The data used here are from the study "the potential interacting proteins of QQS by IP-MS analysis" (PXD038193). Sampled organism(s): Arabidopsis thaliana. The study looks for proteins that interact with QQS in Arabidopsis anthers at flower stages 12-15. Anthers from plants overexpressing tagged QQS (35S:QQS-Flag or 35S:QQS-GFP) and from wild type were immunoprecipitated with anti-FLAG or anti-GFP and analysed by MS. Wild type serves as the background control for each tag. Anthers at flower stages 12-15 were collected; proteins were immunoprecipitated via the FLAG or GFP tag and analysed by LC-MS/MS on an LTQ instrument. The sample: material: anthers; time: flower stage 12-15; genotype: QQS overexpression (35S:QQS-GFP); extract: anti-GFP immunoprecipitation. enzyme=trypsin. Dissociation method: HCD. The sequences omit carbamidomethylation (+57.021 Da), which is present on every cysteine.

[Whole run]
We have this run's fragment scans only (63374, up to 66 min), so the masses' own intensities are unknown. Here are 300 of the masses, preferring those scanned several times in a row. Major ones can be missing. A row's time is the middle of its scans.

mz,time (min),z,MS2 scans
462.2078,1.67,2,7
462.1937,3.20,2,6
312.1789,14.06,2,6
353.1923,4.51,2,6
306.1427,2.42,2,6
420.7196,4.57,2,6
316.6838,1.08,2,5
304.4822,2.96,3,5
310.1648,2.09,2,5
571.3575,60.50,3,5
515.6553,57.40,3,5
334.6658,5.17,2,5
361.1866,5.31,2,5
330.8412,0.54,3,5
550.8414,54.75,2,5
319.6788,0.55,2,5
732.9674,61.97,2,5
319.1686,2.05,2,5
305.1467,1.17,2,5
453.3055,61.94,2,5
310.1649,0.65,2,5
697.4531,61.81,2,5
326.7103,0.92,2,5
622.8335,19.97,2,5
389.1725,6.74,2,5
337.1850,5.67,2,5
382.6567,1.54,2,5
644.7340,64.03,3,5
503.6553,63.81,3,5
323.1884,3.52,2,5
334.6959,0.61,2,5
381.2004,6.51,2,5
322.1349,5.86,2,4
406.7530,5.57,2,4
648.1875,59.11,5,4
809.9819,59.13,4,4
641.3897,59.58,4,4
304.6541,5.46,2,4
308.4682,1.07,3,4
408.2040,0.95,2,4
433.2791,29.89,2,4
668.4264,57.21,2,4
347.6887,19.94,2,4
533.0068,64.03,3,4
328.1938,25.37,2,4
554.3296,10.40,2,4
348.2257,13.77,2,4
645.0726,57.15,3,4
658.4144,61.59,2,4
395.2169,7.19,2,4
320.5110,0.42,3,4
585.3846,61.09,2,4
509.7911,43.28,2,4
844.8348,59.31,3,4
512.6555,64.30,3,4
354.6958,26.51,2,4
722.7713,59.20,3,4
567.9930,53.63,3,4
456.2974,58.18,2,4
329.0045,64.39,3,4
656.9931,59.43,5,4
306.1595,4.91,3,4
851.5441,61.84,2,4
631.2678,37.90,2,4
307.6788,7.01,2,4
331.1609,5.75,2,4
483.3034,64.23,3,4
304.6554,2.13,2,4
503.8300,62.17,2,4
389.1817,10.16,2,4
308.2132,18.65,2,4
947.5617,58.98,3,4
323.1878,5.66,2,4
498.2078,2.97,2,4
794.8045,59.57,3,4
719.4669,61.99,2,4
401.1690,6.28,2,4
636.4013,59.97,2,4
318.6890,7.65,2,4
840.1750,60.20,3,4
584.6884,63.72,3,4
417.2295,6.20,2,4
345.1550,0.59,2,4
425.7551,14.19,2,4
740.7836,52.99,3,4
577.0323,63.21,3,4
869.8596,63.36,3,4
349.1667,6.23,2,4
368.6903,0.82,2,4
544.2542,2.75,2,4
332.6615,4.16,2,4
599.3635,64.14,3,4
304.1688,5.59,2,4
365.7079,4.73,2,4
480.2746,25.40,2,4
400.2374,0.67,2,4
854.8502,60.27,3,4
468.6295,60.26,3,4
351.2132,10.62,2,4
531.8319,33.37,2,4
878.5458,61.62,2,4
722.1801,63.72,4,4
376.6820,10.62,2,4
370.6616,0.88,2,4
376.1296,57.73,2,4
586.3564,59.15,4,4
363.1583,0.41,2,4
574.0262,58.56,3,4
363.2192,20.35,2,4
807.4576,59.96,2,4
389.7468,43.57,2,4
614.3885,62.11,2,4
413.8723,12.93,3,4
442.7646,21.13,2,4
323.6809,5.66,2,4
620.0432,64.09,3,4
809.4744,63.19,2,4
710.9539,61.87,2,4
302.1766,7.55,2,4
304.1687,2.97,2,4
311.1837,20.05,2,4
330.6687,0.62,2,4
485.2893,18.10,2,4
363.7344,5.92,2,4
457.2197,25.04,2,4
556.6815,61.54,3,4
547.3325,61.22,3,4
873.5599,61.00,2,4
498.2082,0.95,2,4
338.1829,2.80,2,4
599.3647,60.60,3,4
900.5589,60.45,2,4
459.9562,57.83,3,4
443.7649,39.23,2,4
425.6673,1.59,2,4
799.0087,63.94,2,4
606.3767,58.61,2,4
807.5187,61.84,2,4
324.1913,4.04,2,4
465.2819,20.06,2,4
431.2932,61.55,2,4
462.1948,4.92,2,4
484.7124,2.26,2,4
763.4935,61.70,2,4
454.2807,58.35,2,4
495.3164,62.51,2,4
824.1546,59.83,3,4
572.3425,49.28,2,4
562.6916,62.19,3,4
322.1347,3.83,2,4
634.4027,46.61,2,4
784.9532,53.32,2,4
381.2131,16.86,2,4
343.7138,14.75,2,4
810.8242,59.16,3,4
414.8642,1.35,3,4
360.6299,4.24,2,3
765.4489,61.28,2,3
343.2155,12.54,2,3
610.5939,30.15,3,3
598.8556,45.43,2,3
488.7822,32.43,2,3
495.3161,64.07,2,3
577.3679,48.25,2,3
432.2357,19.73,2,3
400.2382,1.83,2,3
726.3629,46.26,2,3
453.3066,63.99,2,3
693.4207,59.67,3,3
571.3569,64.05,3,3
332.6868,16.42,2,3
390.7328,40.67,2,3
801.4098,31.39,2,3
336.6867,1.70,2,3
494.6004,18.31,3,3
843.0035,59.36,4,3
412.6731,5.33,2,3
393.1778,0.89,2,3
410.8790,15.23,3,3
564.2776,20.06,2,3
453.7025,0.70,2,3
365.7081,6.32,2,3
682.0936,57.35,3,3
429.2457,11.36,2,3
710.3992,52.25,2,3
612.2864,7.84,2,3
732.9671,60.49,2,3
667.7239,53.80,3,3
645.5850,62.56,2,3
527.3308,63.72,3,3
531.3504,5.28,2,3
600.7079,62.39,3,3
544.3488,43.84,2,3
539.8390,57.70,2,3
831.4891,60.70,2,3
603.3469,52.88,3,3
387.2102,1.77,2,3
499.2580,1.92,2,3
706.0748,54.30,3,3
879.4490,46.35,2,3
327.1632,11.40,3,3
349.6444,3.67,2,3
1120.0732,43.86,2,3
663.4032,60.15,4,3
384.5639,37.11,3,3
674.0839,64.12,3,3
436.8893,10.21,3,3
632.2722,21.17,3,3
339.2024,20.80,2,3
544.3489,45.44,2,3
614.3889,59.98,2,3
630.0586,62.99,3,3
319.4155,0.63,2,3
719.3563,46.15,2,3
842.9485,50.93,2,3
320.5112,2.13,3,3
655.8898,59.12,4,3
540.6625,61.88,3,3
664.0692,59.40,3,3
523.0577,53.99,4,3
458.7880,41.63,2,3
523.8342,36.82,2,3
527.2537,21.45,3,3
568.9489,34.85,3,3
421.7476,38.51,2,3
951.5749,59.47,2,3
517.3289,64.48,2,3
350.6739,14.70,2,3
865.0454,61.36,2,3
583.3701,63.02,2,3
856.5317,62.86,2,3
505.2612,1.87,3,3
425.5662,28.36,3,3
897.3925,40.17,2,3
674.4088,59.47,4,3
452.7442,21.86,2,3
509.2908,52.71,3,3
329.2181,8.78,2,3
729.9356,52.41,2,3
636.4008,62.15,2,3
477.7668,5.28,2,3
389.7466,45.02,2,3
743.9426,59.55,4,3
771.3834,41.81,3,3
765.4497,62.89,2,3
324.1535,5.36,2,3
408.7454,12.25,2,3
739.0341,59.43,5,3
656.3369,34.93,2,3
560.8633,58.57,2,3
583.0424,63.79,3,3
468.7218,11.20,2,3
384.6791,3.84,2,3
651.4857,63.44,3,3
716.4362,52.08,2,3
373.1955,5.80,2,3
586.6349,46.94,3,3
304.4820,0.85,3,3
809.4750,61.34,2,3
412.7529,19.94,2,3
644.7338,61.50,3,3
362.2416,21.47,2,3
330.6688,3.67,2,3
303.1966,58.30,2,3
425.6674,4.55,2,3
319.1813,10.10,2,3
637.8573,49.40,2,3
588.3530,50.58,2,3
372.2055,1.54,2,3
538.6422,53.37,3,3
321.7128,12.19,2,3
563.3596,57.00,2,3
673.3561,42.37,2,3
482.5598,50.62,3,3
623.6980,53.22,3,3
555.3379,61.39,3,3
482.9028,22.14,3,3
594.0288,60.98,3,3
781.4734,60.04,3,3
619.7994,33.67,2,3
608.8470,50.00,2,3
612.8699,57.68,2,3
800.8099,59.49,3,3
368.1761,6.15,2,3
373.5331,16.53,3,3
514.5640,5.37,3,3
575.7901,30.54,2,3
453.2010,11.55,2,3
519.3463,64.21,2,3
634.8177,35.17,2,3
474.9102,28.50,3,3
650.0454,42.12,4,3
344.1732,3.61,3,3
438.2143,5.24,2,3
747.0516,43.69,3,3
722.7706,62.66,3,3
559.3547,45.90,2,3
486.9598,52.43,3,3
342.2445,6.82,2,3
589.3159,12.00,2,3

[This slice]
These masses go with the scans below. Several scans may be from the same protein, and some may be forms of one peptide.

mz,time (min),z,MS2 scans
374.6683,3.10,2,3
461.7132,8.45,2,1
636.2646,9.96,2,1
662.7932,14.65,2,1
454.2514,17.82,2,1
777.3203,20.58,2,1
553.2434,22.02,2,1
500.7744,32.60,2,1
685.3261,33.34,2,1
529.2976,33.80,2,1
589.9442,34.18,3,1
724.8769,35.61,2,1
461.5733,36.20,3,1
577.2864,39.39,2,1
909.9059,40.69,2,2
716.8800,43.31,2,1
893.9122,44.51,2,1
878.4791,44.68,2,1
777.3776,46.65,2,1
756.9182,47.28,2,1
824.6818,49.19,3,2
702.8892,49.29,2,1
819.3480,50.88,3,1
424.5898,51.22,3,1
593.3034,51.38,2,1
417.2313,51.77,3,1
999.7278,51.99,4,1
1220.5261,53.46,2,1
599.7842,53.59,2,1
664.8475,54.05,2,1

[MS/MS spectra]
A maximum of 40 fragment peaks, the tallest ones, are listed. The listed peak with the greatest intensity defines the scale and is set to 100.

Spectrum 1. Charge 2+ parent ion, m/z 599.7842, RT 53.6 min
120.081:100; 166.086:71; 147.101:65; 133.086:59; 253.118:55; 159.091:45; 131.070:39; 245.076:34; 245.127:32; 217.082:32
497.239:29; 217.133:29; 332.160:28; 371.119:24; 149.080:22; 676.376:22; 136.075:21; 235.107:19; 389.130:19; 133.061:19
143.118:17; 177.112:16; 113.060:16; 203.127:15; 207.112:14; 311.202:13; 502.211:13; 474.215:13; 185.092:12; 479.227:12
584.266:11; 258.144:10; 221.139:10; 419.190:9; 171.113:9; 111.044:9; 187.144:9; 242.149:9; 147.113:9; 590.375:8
Suggested sequence: DESGILSPFSF
Estimated confidence: 99%
Source protein: Cinnamyl alcohol dehydrogenase 7 (CAD7, Q02971)
Peak annotations: [(166.086, "y(1) +F"), (253.118, "y(2) +S"), (497.239, "y(4) +PF"), (584.266, "y(5) +S"), (245.076, "b(2) +DE"), (389.130, "b(4) +SG"), (502.211, "b(5) +I"), (235.107, "y(2)-H2O"), (479.227, "y(4)-H2O"), (371.119, "b(4)-H2O"), (217.082, "a(2)"), (474.215, "a(5)"), (143.118, "int. GI-CO"), (171.113, "int. GI"), (185.092, "int. SP"), (217.133, "int. PF-CO"), (245.127, "int. PF"), (258.144, "int. SGI"), (332.160, "int. SPF"), (419.190, "int. SPFS"), (120.081, "immonium F")]

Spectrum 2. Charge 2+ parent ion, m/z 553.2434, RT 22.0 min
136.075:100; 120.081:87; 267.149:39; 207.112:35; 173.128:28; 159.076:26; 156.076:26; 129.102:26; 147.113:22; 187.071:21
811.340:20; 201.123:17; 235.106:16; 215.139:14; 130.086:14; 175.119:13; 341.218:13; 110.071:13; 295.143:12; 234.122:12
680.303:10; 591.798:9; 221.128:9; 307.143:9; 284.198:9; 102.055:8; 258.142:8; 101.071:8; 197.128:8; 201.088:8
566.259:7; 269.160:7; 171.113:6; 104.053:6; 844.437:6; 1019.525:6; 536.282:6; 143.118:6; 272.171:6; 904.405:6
Suggested sequence: FFMNTGTCK
Estimated confidence: 99%
Source protein: Zinc finger CCCH domain-containing protein 3 (At1g04990, Q94AD9) (or a close relative)
Peak annotations: [(147.113, "y(1) +K"), (307.143, "y(2) +C"), (566.259, "y(5) +TGT"), (680.303, "y(6) +N"), (811.340, "y(7) +M"), (295.143, "b(2) +FF"), (129.102, "y(1)-H2O"), (130.086, "y(1)-NH3"), (267.149, "a(2)"), (104.053, "immonium M"), (120.081, "immonium F")]

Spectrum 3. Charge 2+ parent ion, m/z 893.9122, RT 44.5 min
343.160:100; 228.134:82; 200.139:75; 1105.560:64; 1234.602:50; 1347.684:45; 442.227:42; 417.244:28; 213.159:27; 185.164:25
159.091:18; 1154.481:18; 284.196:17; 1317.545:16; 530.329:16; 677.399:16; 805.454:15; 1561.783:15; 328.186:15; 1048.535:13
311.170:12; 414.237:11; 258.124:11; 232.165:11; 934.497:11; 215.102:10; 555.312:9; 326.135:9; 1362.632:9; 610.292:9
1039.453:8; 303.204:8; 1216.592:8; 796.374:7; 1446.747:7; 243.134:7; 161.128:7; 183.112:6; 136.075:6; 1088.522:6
Suggested sequence: VIAWYDNEWGYSQR
Estimated confidence: 99%
Source protein: Glyceraldehyde-3-phosphate dehydrogenase GAPA1, chloroplastic (GAPA1, P25856) (or a close relative)
Peak annotations: [(610.292, "y(5)"), (796.374, "y(6) +W"), (1039.453, "y(8) +NE"), (1154.481, "y(9) +D"), (1317.545, "y(10) +Y"), (213.159, "b(2) +VI"), (284.196, "b(3) +A"), (185.164, "a(2)"), (136.075, "immonium Y"), (159.091, "immonium W")]

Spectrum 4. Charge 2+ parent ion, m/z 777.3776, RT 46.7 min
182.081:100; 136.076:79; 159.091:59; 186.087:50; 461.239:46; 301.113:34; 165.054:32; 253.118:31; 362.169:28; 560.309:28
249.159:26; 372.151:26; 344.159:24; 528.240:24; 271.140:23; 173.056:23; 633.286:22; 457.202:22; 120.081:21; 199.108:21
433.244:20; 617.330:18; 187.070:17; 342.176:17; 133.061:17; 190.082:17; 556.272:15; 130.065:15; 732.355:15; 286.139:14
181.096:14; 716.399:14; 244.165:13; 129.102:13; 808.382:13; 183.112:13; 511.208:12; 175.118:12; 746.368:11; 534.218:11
Suggested sequence: GDIPTYVVGVNADAY
Estimated confidence: 80%
Source protein: Glyceraldehyde-3-phosphate dehydrogenase GAPA1, chloroplastic (GAPA1, P25856), if the peptide is right
Peak annotations: [(182.081, "y(1) +Y"), (253.118, "y(2) +A"), (808.382, "y(8)"), (173.056, "b(2) +GD"), (286.139, "b(3) +I"), (746.368, "b(7)"), (271.140, "int. GVN"), (301.113, "int. NAD"), (342.176, "int. GVNA"), (344.159, "int. PTY-H2O"), (362.169, "int. PTY"), (372.151, "int. NADA"), (461.239, "int. PTYV"), (560.309, "int. PTYVV"), (617.330, "int. PTYVVG"), (136.076, "immonium Y")]

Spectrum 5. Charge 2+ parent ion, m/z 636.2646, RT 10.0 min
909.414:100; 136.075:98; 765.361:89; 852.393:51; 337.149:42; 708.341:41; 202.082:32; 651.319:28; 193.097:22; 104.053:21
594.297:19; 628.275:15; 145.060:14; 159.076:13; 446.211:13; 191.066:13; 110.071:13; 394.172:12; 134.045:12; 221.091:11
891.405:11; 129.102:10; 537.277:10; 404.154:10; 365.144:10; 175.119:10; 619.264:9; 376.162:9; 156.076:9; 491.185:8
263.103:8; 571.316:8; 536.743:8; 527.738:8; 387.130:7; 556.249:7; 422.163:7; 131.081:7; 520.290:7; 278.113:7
Suggested sequence: none found

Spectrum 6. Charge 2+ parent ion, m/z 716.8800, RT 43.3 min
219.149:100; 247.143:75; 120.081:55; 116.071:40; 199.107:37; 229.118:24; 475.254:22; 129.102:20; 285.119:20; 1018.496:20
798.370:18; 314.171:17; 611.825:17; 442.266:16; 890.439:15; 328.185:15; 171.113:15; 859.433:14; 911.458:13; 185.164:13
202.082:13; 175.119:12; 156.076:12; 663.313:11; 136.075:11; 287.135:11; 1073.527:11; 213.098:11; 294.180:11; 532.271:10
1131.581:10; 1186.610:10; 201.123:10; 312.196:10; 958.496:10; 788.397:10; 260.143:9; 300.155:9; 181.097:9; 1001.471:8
Suggested sequence: FVIDVANTMKPTP
Estimated confidence: 99%
Source protein: Cinnamyl alcohol dehydrogenase 7 (CAD7, Q02971)
Peak annotations: [(116.071, "y(1) +P"), (314.171, "y(3) +PT"), (442.266, "y(4) +K"), (788.397, "y(7) +NTM"), (859.433, "y(8) +A"), (958.496, "y(9) +V"), (1073.527, "y(10) +D"), (1186.610, "y(11) +I"), (247.143, "b(2) +FV"), (475.254, "b(4) +ID"), (199.107, "y(2)-H2O"), (219.149, "a(2)"), (171.113, "int. VA"), (201.123, "int. ID-CO"), (229.118, "int. ID"), (260.143, "int. MK"), (287.135, "int. ANT"), (328.185, "int. VID"), (120.081, "immonium F")]

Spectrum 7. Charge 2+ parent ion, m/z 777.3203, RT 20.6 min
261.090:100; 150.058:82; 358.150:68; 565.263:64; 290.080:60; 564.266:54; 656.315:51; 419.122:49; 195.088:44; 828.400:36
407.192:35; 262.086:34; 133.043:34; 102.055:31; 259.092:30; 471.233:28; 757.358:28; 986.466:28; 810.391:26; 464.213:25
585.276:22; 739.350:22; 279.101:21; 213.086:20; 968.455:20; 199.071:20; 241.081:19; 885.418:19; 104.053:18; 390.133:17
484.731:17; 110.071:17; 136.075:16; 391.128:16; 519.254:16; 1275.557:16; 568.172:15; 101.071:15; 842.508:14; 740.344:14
Suggested sequence: GHYLNATAGTCEEM
Estimated confidence: 99%
Source protein: Ribulose bisphosphate carboxylase large chain (rbcL, O03042) (or a close relative)
Peak annotations: [(150.058, "y(1) +M"), (279.101, "y(2) +E"), (568.172, "y(4) +CE"), (195.088, "b(2) +GH"), (358.150, "b(3) +Y"), (471.233, "b(4) +L"), (585.276, "b(5) +N"), (656.315, "b(6) +A"), (757.358, "b(7) +T"), (828.400, "b(8) +A"), (885.418, "b(9) +G"), (986.466, "b(10) +T"), (261.090, "y(2)-H2O"), (390.133, "y(3)-H2O"), (739.350, "b(7)-H2O"), (740.344, "b(7)-NH3"), (810.391, "b(8)-H2O"), (968.455, "b(10)-H2O"), (484.731, "b(10)-H2O++"), (241.081, "int. EE-H2O"), (259.092, "int. EE"), (262.086, "int. TC"), (290.080, "int. CE"), (391.128, "int. TCE"), (419.122, "int. CEE"), (102.055, "immonium E"), (104.053, "immonium M"), (110.071, "immonium H"), (133.043, "immonium C(cam)"), (136.075, "immonium Y")]

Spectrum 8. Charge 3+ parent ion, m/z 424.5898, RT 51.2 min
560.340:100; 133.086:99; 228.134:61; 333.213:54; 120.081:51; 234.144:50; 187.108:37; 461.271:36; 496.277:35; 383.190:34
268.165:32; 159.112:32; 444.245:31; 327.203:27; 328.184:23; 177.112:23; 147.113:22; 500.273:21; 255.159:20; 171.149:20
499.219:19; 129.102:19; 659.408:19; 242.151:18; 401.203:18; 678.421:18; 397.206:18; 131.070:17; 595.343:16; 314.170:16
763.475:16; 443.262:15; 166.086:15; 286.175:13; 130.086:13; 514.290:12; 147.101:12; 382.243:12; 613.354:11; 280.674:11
Suggested sequence: VSVVDLVVQVSK
Estimated confidence: 99%
Source protein: Glyceraldehyde-3-phosphate dehydrogenase GAPA1, chloroplastic (GAPA1, P25856) (or a close relative)
Peak annotations: [(147.113, "y(1) +K"), (234.144, "y(2) +S"), (333.213, "y(3) +V"), (461.271, "y(4) +Q"), (560.340, "y(5) +V"), (280.674, "y(5)++"), (659.408, "y(6) +V"), (187.108, "b(2) +VS"), (286.175, "b(3) +V"), (500.273, "b(5) +VD"), (613.354, "b(6) +L"), (129.102, "y(1)-H2O"), (130.086, "y(1)-NH3"), (443.262, "y(4)-H2O"), (444.245, "y(4)-NH3"), (268.165, "b(3)-H2O"), (595.343, "b(6)-H2O"), (159.112, "a(2)"), (228.134, "int. VQ"), (314.170, "int. VVD"), (327.203, "int. VVQ"), (328.184, "int. VDL"), (401.203, "int. SVVD")]

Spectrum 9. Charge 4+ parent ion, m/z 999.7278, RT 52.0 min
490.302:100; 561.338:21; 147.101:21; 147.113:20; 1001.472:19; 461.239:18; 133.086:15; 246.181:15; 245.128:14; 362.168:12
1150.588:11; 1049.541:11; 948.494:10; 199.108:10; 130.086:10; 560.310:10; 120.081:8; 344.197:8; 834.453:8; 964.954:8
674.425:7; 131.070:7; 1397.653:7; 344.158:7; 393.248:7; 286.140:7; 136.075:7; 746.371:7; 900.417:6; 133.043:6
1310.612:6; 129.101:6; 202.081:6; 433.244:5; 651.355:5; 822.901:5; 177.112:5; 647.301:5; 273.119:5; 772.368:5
Suggested sequence: GDIPTYVVGVNADAYSHDEPIISNASCTTNCLAPFVK
Estimated confidence: 90%
Source protein: Glyceraldehyde-3-phosphate dehydrogenase GAPA1, chloroplastic (GAPA1, P25856)
Peak annotations: [(147.113, "y(1) +K"), (246.181, "y(2) +V"), (393.248, "y(3) +F"), (490.302, "y(4) +P"), (561.338, "y(5) +A"), (674.425, "y(6) +L"), (834.453, "y(7) +C"), (948.494, "y(8) +N"), (1049.541, "y(9) +T"), (1150.588, "y(10) +T"), (1310.612, "y(11) +C"), (1397.653, "y(12) +S"), (286.140, "b(3) +GDI"), (647.301, "b(6) +PTY"), (746.371, "b(7) +V"), (129.101, "y(1)-H2O"), (130.086, "y(1)-NH3"), (199.108, "int. PT"), (202.081, "int. SN"), (245.128, "int. PF"), (273.119, "int. SNA"), (344.158, "int. PTY-H2O"), (344.197, "int. PFV"), (362.168, "int. PTY"), (461.239, "int. PTYV"), (560.310, "int. PTYVV"), (120.081, "immonium F"), (133.043, "immonium C(cam)"), (136.075, "immonium Y")]

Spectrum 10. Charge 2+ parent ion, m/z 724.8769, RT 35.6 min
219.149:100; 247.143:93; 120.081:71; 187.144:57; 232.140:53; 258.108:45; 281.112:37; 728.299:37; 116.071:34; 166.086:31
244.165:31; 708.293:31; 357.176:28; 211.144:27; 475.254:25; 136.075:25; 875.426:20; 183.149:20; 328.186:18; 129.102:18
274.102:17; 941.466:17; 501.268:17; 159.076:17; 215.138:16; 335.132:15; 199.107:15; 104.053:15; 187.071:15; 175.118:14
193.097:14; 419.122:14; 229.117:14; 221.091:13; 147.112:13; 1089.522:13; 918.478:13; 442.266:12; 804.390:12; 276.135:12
Relative to scan 6, this peptide measures about 15.99 Da heavier. Shared peaks include that scan's b(2), b(4), y(1) and y(4). Shifted by that mass: scan 6's y(7) to 804.390, y(8) to 875.426, y(10) to 1089.522.
Suggested sequence: FVIDVANTM(+15.99)KPTP
Estimated confidence: 99%
Source protein: Cinnamyl alcohol dehydrogenase 7 (CAD7, Q02971)
Peak annotations: [(116.071, "y(1) +P"), (442.266, "y(4) +KPT"), (804.390, "y(7) +NTM(+15.99)"), (875.426, "y(8) +A"), (1089.522, "y(10) +DV"), (247.143, "b(2) +FV"), (475.254, "b(4) +ID"), (199.107, "y(2)-H2O"), (219.149, "a(2)"), (328.186, "int. VID"), (104.053, "immonium M"), (120.081, "immonium F")]

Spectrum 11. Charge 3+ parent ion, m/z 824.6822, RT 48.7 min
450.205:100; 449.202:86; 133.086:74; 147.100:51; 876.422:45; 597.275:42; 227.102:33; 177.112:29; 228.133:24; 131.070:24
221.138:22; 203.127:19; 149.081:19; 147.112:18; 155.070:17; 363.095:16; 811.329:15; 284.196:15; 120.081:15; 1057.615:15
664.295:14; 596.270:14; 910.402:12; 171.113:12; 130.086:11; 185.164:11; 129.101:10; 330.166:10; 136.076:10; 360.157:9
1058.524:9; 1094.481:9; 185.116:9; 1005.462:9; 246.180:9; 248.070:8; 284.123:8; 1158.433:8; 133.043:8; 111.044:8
Suggested sequence: CSDFSTTIDSSLTM(+15.99)VM(+15.99)GDDMVK
Estimated confidence: 90%
Source protein: Glyceraldehyde-3-phosphate dehydrogenase GAPA1, chloroplastic (GAPA1, P25856)
Peak annotations: [(147.112, "y(1) +K"), (246.180, "y(2) +V"), (664.295, "y(6)"), (811.329, "y(7) +M(+15.99)"), (910.402, "y(8) +V"), (248.070, "b(2) +CS"), (363.095, "b(3) +D"), (129.101, "y(1)-H2O"), (130.086, "y(1)-NH3"), (1094.481, "y(10)-CH4SO"), (133.043, "a(1)"), (120.081, "immonium F")]

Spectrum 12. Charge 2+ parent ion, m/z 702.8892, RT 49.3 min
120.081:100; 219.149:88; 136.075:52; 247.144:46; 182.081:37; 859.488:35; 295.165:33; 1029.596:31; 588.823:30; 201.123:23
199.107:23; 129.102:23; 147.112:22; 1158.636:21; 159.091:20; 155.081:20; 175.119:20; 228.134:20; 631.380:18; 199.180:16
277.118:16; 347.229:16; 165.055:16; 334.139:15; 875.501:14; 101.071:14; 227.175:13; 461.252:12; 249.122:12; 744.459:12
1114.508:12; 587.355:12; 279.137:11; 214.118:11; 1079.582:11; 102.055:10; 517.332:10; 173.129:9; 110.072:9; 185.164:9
Suggested sequence: VFEGIDINGITVK
Estimated confidence: 99%
Source protein: Protein NPGR2 (NPGR2, Q66GN3)
Peak annotations: [(147.112, "y(1) +K"), (347.229, "y(3) +TV"), (517.332, "y(5) +GI"), (631.380, "y(6) +N"), (744.459, "y(7) +I"), (859.488, "y(8) +D"), (1029.596, "y(10) +GI"), (1158.636, "y(11) +E"), (247.144, "b(2) +VF"), (129.102, "y(1)-H2O"), (219.149, "a(2)"), (173.129, "int. TV-CO"), (201.123, "int. TV"), (228.134, "int. IN"), (249.122, "int. FE-CO"), (277.118, "int. FE"), (334.139, "int. FEG"), (102.055, "immonium E"), (120.081, "immonium F")]

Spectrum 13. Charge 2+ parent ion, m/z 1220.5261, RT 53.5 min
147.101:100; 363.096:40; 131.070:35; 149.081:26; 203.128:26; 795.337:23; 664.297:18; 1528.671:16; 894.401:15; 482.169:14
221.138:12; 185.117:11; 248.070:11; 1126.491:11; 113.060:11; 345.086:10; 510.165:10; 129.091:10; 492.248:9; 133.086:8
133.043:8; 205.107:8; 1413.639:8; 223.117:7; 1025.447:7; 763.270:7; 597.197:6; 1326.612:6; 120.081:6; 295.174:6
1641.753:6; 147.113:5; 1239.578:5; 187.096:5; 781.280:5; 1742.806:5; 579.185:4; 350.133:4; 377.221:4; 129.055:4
Relative to scan 11, the neutral mass is about 31.99 Da lighter. Recurring here: that scan's b(2), b(3), y(1) and y(6).
Suggested sequence: CSDFSTTIDSSLTMVMGDDMVK
Estimated confidence: 99%
Source protein: Glyceraldehyde-3-phosphate dehydrogenase GAPA1, chloroplastic (GAPA1, P25856)
Peak annotations: [(147.113, "y(1) +K"), (377.221, "y(3) +MV"), (492.248, "y(4) +D"), (664.297, "y(6) +GD"), (795.337, "y(7) +M"), (894.401, "y(8) +V"), (1025.447, "y(9) +M"), (1126.491, "y(10) +T"), (1239.578, "y(11) +L"), (1326.612, "y(12) +S"), (1413.639, "y(13) +S"), (1528.671, "y(14) +D"), (1641.753, "y(15) +I"), (1742.806, "y(16) +T"), (248.070, "b(2) +CS"), (363.096, "b(3) +D"), (510.165, "b(4) +F"), (597.197, "b(5) +S"), (345.086, "b(3)-H2O"), (579.185, "b(5)-H2O"), (781.280, "b(7)-H2O"), (133.043, "a(1)"), (482.169, "a(4)"), (350.133, "int. SDF"), (120.081, "immonium F")]

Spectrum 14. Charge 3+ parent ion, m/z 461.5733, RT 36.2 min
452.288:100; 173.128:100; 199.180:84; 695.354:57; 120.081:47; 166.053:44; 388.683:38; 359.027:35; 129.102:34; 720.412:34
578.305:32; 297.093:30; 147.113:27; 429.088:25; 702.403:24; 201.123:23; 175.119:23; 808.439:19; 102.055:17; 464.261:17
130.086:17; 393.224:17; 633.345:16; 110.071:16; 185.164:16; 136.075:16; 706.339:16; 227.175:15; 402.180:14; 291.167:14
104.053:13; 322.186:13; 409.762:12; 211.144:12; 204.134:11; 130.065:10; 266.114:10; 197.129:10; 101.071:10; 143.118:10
Suggested sequence: KTFAEEVNAAFR
Estimated confidence: 99%
Source protein: Glyceraldehyde-3-phosphate dehydrogenase GAPA1, chloroplastic (GAPA1, P25856) (or a close relative)
Peak annotations: [(175.119, "y(1) +R"), (322.186, "y(2) +F"), (393.224, "y(3) +A"), (464.261, "y(4) +A"), (578.305, "y(5) +N"), (706.339, "b(6)"), (102.055, "immonium E"), (120.081, "immonium F")]

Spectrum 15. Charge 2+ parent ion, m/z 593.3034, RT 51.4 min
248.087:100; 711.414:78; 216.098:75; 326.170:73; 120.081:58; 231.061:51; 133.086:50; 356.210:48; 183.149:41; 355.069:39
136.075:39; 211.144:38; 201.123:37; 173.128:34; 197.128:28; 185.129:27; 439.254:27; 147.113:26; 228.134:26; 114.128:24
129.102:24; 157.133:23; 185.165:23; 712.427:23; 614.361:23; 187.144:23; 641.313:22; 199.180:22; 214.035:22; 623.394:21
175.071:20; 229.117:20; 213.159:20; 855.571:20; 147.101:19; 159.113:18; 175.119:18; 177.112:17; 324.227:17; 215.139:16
Suggested sequence: DSPLDIIAIND
Estimated confidence: 50%
Source protein: Glyceraldehyde-3-phosphate dehydrogenase GAPA1, chloroplastic (GAPA1, P25856), if the peptide is right
Peak annotations: [(248.087, "y(2) +ND"), (641.313, "b(6)"), (231.061, "y(2)-NH3"), (175.071, "a(2)")]

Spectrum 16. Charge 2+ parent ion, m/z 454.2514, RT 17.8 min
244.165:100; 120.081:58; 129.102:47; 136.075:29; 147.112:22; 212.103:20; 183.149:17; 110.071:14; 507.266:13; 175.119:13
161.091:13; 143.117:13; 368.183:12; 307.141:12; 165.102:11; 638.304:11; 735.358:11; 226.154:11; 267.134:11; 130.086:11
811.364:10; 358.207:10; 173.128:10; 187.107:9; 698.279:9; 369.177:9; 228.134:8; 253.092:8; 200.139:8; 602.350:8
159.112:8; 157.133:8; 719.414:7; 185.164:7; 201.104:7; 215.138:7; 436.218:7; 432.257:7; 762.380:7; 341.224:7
Suggested sequence: TSGLLMASK
Estimated confidence: 90%
Source protein: Protein NPGR2 (NPGR2, Q66GN3)
Peak annotations: [(147.112, "y(1) +K"), (436.218, "y(4) +MAS"), (719.414, "y(7) +GLL"), (129.102, "y(1)-H2O"), (130.086, "y(1)-NH3"), (161.091, "a(2)")]

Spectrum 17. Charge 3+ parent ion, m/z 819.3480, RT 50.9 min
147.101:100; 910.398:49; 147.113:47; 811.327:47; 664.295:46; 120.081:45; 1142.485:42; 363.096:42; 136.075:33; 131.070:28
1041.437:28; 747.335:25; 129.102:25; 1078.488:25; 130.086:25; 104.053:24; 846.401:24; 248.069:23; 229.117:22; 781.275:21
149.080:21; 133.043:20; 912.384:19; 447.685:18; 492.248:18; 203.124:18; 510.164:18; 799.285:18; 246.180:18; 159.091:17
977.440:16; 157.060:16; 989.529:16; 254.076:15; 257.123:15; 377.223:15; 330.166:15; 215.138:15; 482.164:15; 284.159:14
Against scan 11, the neutral mass is about 16.00 Da lighter. Recurring here: that scan's b(2), b(3), y(1), y(2), y(6), y(7) and y(8).
Suggested sequence: CSDFSTTIDSSLTMVM(+15.99)GDDMVK
Estimated confidence: 99%
Source protein: Glyceraldehyde-3-phosphate dehydrogenase GAPA1, chloroplastic (GAPA1, P25856)
Peak annotations: [(147.113, "y(1) +K"), (246.180, "y(2) +V"), (377.223, "y(3) +M"), (492.248, "y(4) +D"), (664.295, "y(6) +GD"), (811.327, "y(7) +M(+15.99)"), (910.398, "y(8) +V"), (1041.437, "y(9) +M"), (1142.485, "y(10) +T"), (248.069, "b(2) +CS"), (363.096, "b(3) +D"), (510.164, "b(4) +F"), (799.285, "b(7) +STT"), (129.102, "y(1)-H2O"), (130.086, "y(1)-NH3"), (747.335, "y(7)-CH4SO"), (846.401, "y(8)-CH4SO"), (977.440, "y(9)-CH4SO"), (1078.488, "y(10)-CH4SO"), (781.275, "b(7)-H2O"), (133.043, "a(1)"), (215.138, "int. TI"), (229.117, "int. ID"), (330.166, "int. TID"), (104.053, "immonium M"), (120.081, "immonium F")]

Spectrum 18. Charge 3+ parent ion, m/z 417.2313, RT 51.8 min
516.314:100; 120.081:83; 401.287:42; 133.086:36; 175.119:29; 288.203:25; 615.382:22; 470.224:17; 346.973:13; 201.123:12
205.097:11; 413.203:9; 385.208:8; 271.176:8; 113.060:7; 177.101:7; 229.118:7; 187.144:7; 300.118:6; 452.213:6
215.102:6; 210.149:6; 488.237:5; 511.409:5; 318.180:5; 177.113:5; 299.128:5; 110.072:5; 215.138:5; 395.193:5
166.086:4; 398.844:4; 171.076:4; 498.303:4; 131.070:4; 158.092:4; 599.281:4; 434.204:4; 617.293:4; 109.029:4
Suggested sequence: ESTLGFVDLLR
Estimated confidence: 99%
Source protein: Ribulose bisphosphate carboxylase large chain (rbcL, O03042)
Peak annotations: [(175.119, "y(1) +R"), (288.203, "y(2) +L"), (401.287, "y(3) +L"), (516.314, "y(4) +D"), (615.382, "y(5) +V"), (488.237, "b(5)"), (158.092, "y(1)-NH3"), (271.176, "y(2)-NH3"), (498.303, "y(4)-H2O"), (300.118, "b(3)-H2O"), (413.203, "b(4)-H2O"), (470.224, "b(5)-H2O"), (617.293, "b(6)-H2O"), (177.101, "int. GF-CO"), (187.144, "int. TL-CO"), (201.123, "int. DL-CO"), (205.097, "int. GF"), (215.102, "int. VD"), (215.138, "int. TL"), (229.118, "int. DL"), (318.180, "int. LGF"), (120.081, "immonium F")]

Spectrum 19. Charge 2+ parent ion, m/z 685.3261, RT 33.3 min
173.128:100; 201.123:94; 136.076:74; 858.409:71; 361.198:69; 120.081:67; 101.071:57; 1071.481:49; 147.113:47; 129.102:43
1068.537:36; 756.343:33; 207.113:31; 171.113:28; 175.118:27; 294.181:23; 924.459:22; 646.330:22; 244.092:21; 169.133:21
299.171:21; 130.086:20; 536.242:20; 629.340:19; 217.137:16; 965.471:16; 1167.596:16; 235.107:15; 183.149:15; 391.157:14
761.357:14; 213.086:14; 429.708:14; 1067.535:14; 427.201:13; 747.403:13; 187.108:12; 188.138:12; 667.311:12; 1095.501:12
Suggested sequence: IGQPDCEYFLK
Estimated confidence: 90%
Source protein: Zinc finger CCCH domain-containing protein 3 (At1g04990, Q94AD9)
Peak annotations: [(147.113, "y(1) +K"), (1071.481, "y(8)"), (536.242, "y(8)++"), (171.113, "b(2) +IG"), (299.171, "b(3) +Q"), (129.102, "y(1)-H2O"), (130.086, "y(1)-NH3"), (101.071, "immonium Q"), (120.081, "immonium F"), (136.076, "immonium Y")]
Probable co-eluting peptide: QRPVCDPAGNVPDAVDWR, charge 3, m/z 684.66; its peaks: y(1) 175.118, y(2) 361.198, y(5) 646.330, b(6) 756.343, y(6) 761.357, y(7) 858.409, b(10) 1095.501

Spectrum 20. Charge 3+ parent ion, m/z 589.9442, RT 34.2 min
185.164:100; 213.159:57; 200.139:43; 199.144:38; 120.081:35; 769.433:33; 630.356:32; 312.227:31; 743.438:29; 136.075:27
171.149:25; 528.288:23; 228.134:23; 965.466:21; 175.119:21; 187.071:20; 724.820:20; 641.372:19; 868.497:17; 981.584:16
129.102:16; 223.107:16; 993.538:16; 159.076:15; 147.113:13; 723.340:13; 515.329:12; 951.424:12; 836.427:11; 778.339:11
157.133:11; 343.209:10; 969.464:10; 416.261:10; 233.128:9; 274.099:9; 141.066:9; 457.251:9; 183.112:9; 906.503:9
Suggested sequence: VLFCGICHTDLSM(+15.99)AK
Estimated confidence: 60%
Source protein: Cinnamyl alcohol dehydrogenase 7 (CAD7, Q02971), if the peptide is right
Peak annotations: [(147.113, "y(1) +K"), (778.339, "y(13)++"), (213.159, "b(2) +VL"), (129.102, "y(1)-H2O"), (200.139, "y(2)-H2O"), (185.164, "a(2)"), (120.081, "immonium F")]
Probable co-eluting peptide: VVLVQIANPAR, charge 2, m/z 590.36; its peaks: y(1) 175.119, b(2) 199.144, b(3) 312.227, y(3) 343.209, y(4) 457.251, y(5) 528.288, y(6) 641.372, y(7) 769.433, y(8) 868.497, y(9) 981.584

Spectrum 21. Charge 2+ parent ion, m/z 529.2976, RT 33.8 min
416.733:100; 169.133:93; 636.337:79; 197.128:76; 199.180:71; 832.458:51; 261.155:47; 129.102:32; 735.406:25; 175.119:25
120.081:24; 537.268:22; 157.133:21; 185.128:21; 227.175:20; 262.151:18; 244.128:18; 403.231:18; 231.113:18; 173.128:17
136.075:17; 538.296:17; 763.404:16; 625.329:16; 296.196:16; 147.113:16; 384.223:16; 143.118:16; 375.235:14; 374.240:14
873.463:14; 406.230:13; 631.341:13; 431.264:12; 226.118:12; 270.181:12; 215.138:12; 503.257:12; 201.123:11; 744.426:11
Suggested sequence: LAELLDVER
Estimated confidence: 90%
Source protein: Probable CCR4-associated factor 1 homolog 7 (CAF1-7, Q9SKZ2)
Peak annotations: [(175.119, "y(1) +R"), (403.231, "y(3) +VE"), (631.341, "y(5) +LD"), (744.426, "y(6) +L"), (873.463, "y(7) +E"), (185.128, "b(2) +LA"), (157.133, "a(2)")]

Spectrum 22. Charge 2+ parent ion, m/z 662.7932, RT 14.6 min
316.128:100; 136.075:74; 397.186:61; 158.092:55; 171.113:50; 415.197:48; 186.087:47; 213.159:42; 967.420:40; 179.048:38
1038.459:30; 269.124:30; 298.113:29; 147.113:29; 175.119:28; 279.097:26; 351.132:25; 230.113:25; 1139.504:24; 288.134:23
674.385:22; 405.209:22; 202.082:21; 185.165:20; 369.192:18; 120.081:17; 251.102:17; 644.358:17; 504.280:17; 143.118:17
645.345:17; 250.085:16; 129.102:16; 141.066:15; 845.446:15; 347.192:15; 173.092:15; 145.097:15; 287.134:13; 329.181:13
Suggested sequence: NATAGTCEEMIK
Estimated confidence: 35%
Could also be: NATAGTCEEMLK [35%]
Source protein: Ribulose bisphosphate carboxylase large chain (rbcL, O03042) (or a close relative), if the peptide is right
Peak annotations (first sequence): [(147.113, "y(1) +K"), (967.420, "y(8)"), (1038.459, "y(9) +A"), (1139.504, "y(10) +T"), (186.087, "b(2) +NA"), (287.134, "b(3) +T"), (415.197, "b(5) +AG"), (129.102, "y(1)-H2O"), (269.124, "b(3)-H2O"), (397.186, "b(5)-H2O"), (158.092, "a(2)"), (230.113, "int. TAG")]

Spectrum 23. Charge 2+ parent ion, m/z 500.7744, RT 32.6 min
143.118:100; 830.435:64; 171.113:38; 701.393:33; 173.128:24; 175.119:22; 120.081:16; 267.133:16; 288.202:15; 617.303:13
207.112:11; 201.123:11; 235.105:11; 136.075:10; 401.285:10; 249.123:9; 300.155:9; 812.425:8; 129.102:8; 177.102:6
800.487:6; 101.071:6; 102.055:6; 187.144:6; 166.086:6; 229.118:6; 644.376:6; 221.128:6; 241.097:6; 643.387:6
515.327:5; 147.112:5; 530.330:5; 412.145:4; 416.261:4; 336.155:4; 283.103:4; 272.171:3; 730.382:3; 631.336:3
Suggested sequence: AVEGNEIIR
Estimated confidence: 99%
Source protein: Ribulose bisphosphate carboxylase large chain (rbcL, O03042)
Peak annotations: [(175.119, "y(1) +R"), (288.202, "y(2) +I"), (401.285, "y(3) +I"), (530.330, "y(4) +E"), (644.376, "y(5) +N"), (701.393, "y(6) +G"), (830.435, "y(7) +E"), (171.113, "b(2) +AV"), (300.155, "b(3) +E"), (812.425, "y(7)-H2O"), (143.118, "a(2)"), (201.123, "int. VE-CO"), (229.118, "int. VE"), (102.055, "immonium E")]

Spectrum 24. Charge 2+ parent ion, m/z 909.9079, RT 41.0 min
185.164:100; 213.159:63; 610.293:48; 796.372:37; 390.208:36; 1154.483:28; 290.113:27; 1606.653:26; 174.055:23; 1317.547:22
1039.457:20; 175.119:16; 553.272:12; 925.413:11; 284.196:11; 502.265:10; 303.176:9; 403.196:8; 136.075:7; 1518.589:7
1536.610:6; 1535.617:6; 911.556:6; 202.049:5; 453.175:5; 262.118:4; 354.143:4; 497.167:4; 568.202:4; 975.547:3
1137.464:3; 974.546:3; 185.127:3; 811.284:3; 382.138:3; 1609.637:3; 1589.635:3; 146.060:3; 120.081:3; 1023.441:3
Relative to scan 3, this peptide measures about 31.99 Da heavier. Shared peaks include scan 3's b(2), b(3), y(5), y(6), y(8), y(9) and y(10).
Suggested sequence: VIAW(+31.99)YDNEWGYSQR
Estimated confidence: 90%
Source protein: Glyceraldehyde-3-phosphate dehydrogenase GAPA1, chloroplastic (GAPA1, P25856) (or a close relative)
Peak annotations: [(175.119, "y(1) +R"), (303.176, "y(2) +Q"), (390.208, "y(3) +S"), (553.272, "y(4) +Y"), (610.293, "y(5) +G"), (796.372, "y(6) +W"), (925.413, "y(7) +E"), (1039.457, "y(8) +N"), (1154.483, "y(9) +D"), (1317.547, "y(10) +Y"), (1535.617, "y(11) +W(+31.99)"), (1606.653, "y(12) +A"), (213.159, "b(2) +VI"), (284.196, "b(3) +A"), (502.265, "b(4) +W(+31.99)"), (1023.441, "b(8)"), (1137.464, "y(9)-NH3"), (1518.589, "y(11)-NH3"), (1589.635, "y(12)-NH3"), (185.164, "a(2)"), (185.127, "int. IA"), (262.118, "int. AW(+31.99)-CO"), (290.113, "int. AW(+31.99)"), (354.143, "int. W(+31.99)Y-CO"), (382.138, "int. W(+31.99)Y"), (403.196, "int. IAW(+31.99)"), (453.175, "int. AW(+31.99)Y"), (497.167, "int. W(+31.99)YD"), (568.202, "int. AW(+31.99)YD"), (136.075, "immonium Y"), (1536.610, "y(11) iso1")]

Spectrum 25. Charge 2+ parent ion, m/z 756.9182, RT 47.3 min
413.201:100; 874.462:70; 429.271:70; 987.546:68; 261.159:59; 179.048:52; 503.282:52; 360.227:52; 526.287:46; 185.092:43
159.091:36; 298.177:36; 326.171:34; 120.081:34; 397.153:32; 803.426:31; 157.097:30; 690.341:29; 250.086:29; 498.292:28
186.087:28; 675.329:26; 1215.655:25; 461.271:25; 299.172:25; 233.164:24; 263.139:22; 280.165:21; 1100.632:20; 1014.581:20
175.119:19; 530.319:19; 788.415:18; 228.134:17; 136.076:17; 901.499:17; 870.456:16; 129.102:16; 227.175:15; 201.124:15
Suggested sequence: SPLDIIAINDTGGVK
Estimated confidence: 99%
Source protein: Glyceraldehyde-3-phosphate dehydrogenase GAPA1, chloroplastic (GAPA1, P25856)
Peak annotations: [(360.227, "y(4)"), (461.271, "y(5) +T"), (690.341, "y(7) +ND"), (803.426, "y(8) +I"), (874.462, "y(9) +A"), (987.546, "y(10) +I"), (1100.632, "y(11) +I"), (1215.655, "y(12) +D"), (185.092, "b(2) +SP"), (298.177, "b(3) +L"), (413.201, "b(4) +D"), (526.287, "b(5) +I"), (129.102, "y(1)-H2O"), (280.165, "b(3)-H2O"), (157.097, "a(2)"), (498.292, "a(5)"), (227.175, "int. II"), (228.134, "int. IN"), (299.172, "int. AIN"), (326.171, "int. PLD")]

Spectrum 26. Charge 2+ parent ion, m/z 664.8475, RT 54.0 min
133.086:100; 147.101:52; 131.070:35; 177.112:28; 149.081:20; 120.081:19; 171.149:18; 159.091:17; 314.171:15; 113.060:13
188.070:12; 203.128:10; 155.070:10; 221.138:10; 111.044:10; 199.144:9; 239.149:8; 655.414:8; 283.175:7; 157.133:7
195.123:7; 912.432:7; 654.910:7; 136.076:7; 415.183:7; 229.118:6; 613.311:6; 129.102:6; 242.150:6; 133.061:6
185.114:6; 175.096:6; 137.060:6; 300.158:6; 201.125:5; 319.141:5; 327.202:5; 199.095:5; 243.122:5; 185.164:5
Suggested sequence: VVDLADIVANNW
Estimated confidence: 70%
Source protein: Glyceraldehyde-3-phosphate dehydrogenase GAPA1, chloroplastic (GAPA1, P25856) (or a close relative), if the peptide is right
Peak annotations: [(319.141, "y(2) +NW"), (199.144, "b(2) +VV"), (314.171, "b(3) +D"), (613.311, "b(6) +LAD"), (171.149, "a(2)"), (159.091, "immonium W")]

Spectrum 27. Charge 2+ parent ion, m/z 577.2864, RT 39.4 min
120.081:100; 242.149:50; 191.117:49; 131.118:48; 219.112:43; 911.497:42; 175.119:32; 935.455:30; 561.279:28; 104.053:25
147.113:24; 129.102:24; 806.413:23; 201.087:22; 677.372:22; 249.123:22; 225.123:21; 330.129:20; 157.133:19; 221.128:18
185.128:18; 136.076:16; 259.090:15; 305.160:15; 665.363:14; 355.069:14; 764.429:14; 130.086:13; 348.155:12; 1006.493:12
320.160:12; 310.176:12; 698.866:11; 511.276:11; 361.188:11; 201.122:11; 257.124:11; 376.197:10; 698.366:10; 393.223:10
Suggested sequence: FAEEVNAAFR
Estimated confidence: 99%
Source protein: Glyceraldehyde-3-phosphate dehydrogenase GAPA1, chloroplastic (GAPA1, P25856) (or a close relative)
Peak annotations: [(175.119, "y(1) +R"), (393.223, "y(3) +AF"), (677.372, "y(6) +VNA"), (806.413, "y(7) +E"), (935.455, "y(8) +E"), (1006.493, "y(9) +A"), (219.112, "b(2) +FA"), (348.155, "b(3) +E"), (305.160, "y(2)-NH3"), (376.197, "y(3)-NH3"), (561.279, "y(5)-NH3"), (191.117, "a(2)"), (320.160, "a(3)"), (201.087, "int. AE"), (257.124, "int. NAA"), (259.090, "int. EE"), (330.129, "int. AEE"), (120.081, "immonium F")]

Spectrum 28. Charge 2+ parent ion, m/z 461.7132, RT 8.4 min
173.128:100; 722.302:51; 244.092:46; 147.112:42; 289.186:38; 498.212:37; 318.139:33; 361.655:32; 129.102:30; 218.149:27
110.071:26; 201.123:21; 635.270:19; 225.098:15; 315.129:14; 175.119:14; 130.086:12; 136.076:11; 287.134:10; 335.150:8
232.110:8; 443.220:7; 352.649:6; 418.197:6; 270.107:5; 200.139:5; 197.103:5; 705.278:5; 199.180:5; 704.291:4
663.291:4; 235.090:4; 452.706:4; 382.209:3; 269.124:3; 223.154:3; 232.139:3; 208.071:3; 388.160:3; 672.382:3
Suggested sequence: SLSHYCR
Estimated confidence: 99%
Source protein: Ribulose bisphosphate carboxylase large chain (rbcL, O03042)
Peak annotations: [(175.119, "y(1) +R"), (335.150, "y(2) +C"), (498.212, "y(3) +Y"), (635.270, "y(4) +H"), (318.139, "y(4)++"), (722.302, "y(5) +S"), (361.655, "y(5)++"), (418.197, "y(6)++ +L"), (201.123, "b(2) +SL"), (704.291, "y(5)-H2O"), (705.278, "y(5)-NH3"), (352.649, "y(5)-H2O++"), (173.128, "a(2)"), (452.706, "parent-H2O++"), (197.103, "int. SH-CO"), (225.098, "int. SH"), (388.160, "int. SHY"), (110.071, "immonium H"), (136.076, "immonium Y")]

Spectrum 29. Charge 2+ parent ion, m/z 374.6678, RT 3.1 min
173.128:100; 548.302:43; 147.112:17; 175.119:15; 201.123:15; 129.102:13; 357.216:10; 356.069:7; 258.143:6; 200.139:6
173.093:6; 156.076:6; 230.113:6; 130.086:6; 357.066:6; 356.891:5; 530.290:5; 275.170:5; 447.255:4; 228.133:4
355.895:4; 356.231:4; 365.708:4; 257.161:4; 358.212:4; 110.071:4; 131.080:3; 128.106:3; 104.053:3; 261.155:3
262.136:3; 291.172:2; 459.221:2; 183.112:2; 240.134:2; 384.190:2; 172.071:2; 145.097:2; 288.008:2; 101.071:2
Suggested sequence: unassigned

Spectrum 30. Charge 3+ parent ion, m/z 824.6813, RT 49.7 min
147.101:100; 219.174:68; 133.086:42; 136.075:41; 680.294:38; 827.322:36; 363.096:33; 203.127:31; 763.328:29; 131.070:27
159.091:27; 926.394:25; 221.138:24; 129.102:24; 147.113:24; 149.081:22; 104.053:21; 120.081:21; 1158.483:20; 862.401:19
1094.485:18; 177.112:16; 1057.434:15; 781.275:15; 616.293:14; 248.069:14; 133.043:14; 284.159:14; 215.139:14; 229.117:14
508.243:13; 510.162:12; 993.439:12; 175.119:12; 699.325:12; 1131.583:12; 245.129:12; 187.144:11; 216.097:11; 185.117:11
Same precursor as scan 11. A modification may sit on another residue here, which would move the fragments between the two sites. Recurring here: that scan's b(2), b(3) and y(1).
Suggested sequence: CSDFSTTIDSSLTMVM(+15.99)GDDM(+15.99)VK
Estimated confidence: 90%
Source protein: Glyceraldehyde-3-phosphate dehydrogenase GAPA1, chloroplastic (GAPA1, P25856)
Peak annotations: [(147.113, "y(1) +K"), (508.243, "y(4) +DM(+15.99)V"), (680.294, "y(6) +GD"), (827.322, "y(7) +M(+15.99)"), (926.394, "y(8) +V"), (1057.434, "y(9) +M"), (1158.483, "y(10) +T"), (248.069, "b(2) +CS"), (363.096, "b(3) +D"), (510.162, "b(4) +F"), (129.102, "y(1)-H2O"), (616.293, "y(6)-CH4SO"), (763.328, "y(7)-CH4SO"), (862.401, "y(8)-CH4SO"), (993.439, "y(9)-CH4SO"), (1094.485, "y(10)-CH4SO"), (781.275, "b(7)-H2O"), (133.043, "a(1)"), (104.053, "immonium M"), (120.081, "immonium F")]

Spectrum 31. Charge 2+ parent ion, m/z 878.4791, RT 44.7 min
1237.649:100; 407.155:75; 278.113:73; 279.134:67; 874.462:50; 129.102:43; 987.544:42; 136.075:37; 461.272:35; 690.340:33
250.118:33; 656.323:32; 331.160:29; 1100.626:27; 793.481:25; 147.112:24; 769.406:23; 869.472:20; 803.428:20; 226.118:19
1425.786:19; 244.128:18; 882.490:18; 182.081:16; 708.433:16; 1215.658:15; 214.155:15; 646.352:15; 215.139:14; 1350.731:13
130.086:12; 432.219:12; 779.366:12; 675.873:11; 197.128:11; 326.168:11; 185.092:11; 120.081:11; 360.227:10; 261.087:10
Against scan 25, the neutral mass is about 243.12 Da heavier. The peaks in common include that scan's y(4), y(5), y(7), y(8), y(9), y(10), y(11) and y(12). Moved by the same mass: scan 25's b(4) to 656.323 (b(6) here), b(5) to 769.406 (b(7) here).
Suggested sequence: KDSPLDIIAINDTGGVK
Estimated confidence: 99%
Source protein: Glyceraldehyde-3-phosphate dehydrogenase GAPA1, chloroplastic (GAPA1, P25856)
Peak annotations: [(147.112, "y(1) +K"), (360.227, "y(4) +GGV"), (461.272, "y(5) +T"), (690.340, "y(7) +ND"), (803.428, "y(8) +I"), (874.462, "y(9) +A"), (987.544, "y(10) +I"), (1100.626, "y(11) +I"), (1215.658, "y(12) +D"), (1425.786, "y(14) +PL"), (244.128, "b(2) +KD"), (331.160, "b(3) +S"), (656.323, "b(6) +PLD"), (769.406, "b(7) +I"), (882.490, "b(8) +I"), (129.102, "y(1)-H2O"), (130.086, "y(1)-NH3"), (226.118, "b(2)-H2O"), (869.472, "parent-H2O++"), (185.092, "int. SP"), (326.168, "int. PLD")]

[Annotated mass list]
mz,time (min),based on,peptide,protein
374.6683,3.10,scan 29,unknown,-
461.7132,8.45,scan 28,SLSHYCR,rbcL
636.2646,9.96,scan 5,unknown,-
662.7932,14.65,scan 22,NATAGTCEEMIK (only a guess),"rbcL (or a close relative), if the peptide is right"
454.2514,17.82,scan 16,TSGLLMASK,NPGR2
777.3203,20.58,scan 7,GHYLNATAGTCEEM,rbcL (or a close relative)
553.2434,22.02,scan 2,FFMNTGTCK,At1g04990 (or a close relative)
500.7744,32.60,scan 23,AVEGNEIIR,rbcL
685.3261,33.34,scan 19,IGQPDCEYFLK,At1g04990
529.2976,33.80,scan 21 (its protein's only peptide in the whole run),LAELLDVER,CAF1-7 (rests on one peptide)
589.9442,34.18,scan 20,VLFCGICHTDLSM(+15.99)AK (uncertain),"CAD7, if the peptide is right"
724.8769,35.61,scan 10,FVIDVANTM(+15.99)KPTP,CAD7
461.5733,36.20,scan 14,KTFAEEVNAAFR,GAPA1 (or a close relative)
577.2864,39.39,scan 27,FAEEVNAAFR,GAPA1 (or a close relative)
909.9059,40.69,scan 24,VIAW(+31.99)YDNEWGYSQR,GAPA1 (or a close relative)
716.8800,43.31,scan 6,FVIDVANTMKPTP,CAD7
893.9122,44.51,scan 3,VIAWYDNEWGYSQR,GAPA1 (or a close relative)
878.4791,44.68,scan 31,KDSPLDIIAINDTGGVK,GAPA1
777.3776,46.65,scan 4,GDIPTYVVGVNADAY (uncertain),"GAPA1, if the peptide is right"
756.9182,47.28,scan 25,SPLDIIAINDTGGVK,GAPA1
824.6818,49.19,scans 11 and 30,CSDFSTTIDSSLTMVM(+15.99)GDDM(+15.99)VK,GAPA1
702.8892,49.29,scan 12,VFEGIDINGITVK,NPGR2
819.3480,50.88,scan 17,CSDFSTTIDSSLTMVM(+15.99)GDDMVK,GAPA1
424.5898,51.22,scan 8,VSVVDLVVQVSK,GAPA1 (or a close relative)
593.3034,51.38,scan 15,DSPLDIIAIND (uncertain),"GAPA1, if the peptide is right"
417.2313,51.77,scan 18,ESTLGFVDLLR,rbcL
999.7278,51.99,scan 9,GDIPTYVVGVNADAYSHDEPIISNASCTTNCLAPFVK,GAPA1
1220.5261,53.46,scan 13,CSDFSTTIDSSLTMVMGDDMVK,GAPA1
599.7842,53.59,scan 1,DESGILSPFSF,CAD7
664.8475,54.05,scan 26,VVDLADIVANNW (uncertain),"GAPA1 (or a close relative), if the peptide is right"

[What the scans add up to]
- Scans 1, 6 and 10: 2 peptides of Cinnamyl alcohol dehydrogenase 7 (CAD7, Q02971). These scans cover residues 16-26 and 345-357 of its 357 residues. Scan 20 may belong here too.
- Scans 2 and 19: 2 peptides of Zinc finger CCCH domain-containing protein 3 (At1g04990, Q94AD9). These scans cover residues 91-101 and 269-277 of its 404 residues. 1 of the peptides could also come from a close relative.
- Scans 3, 8, 9, 11, 13, 14, 17, 24, 25, 27, 30 and 31: 8 peptides of Glyceraldehyde-3-phosphate dehydrogenase GAPA1, chloroplastic (GAPA1, P25856). These scans cover residues 84-100, 187-223, 300-323 and 348-383 of its 396 residues. 4 of the peptides could also come from a close relative. Scans 4, 15 and 26 may belong here too.
- Scans 7, 18, 23 and 28: 4 peptides of Ribulose bisphosphate carboxylase large chain (rbcL, O03042). These scans cover residues 237-250, 279-285, 340-350 and 438-446 of its 479 residues. 1 of the peptides could also come from a close relative. Scan 22 may belong here too.
- Scans 12 and 16: 2 peptides of Protein NPGR2 (NPGR2, Q66GN3). These scans cover residues 112-124 and 383-391 of its 739 residues.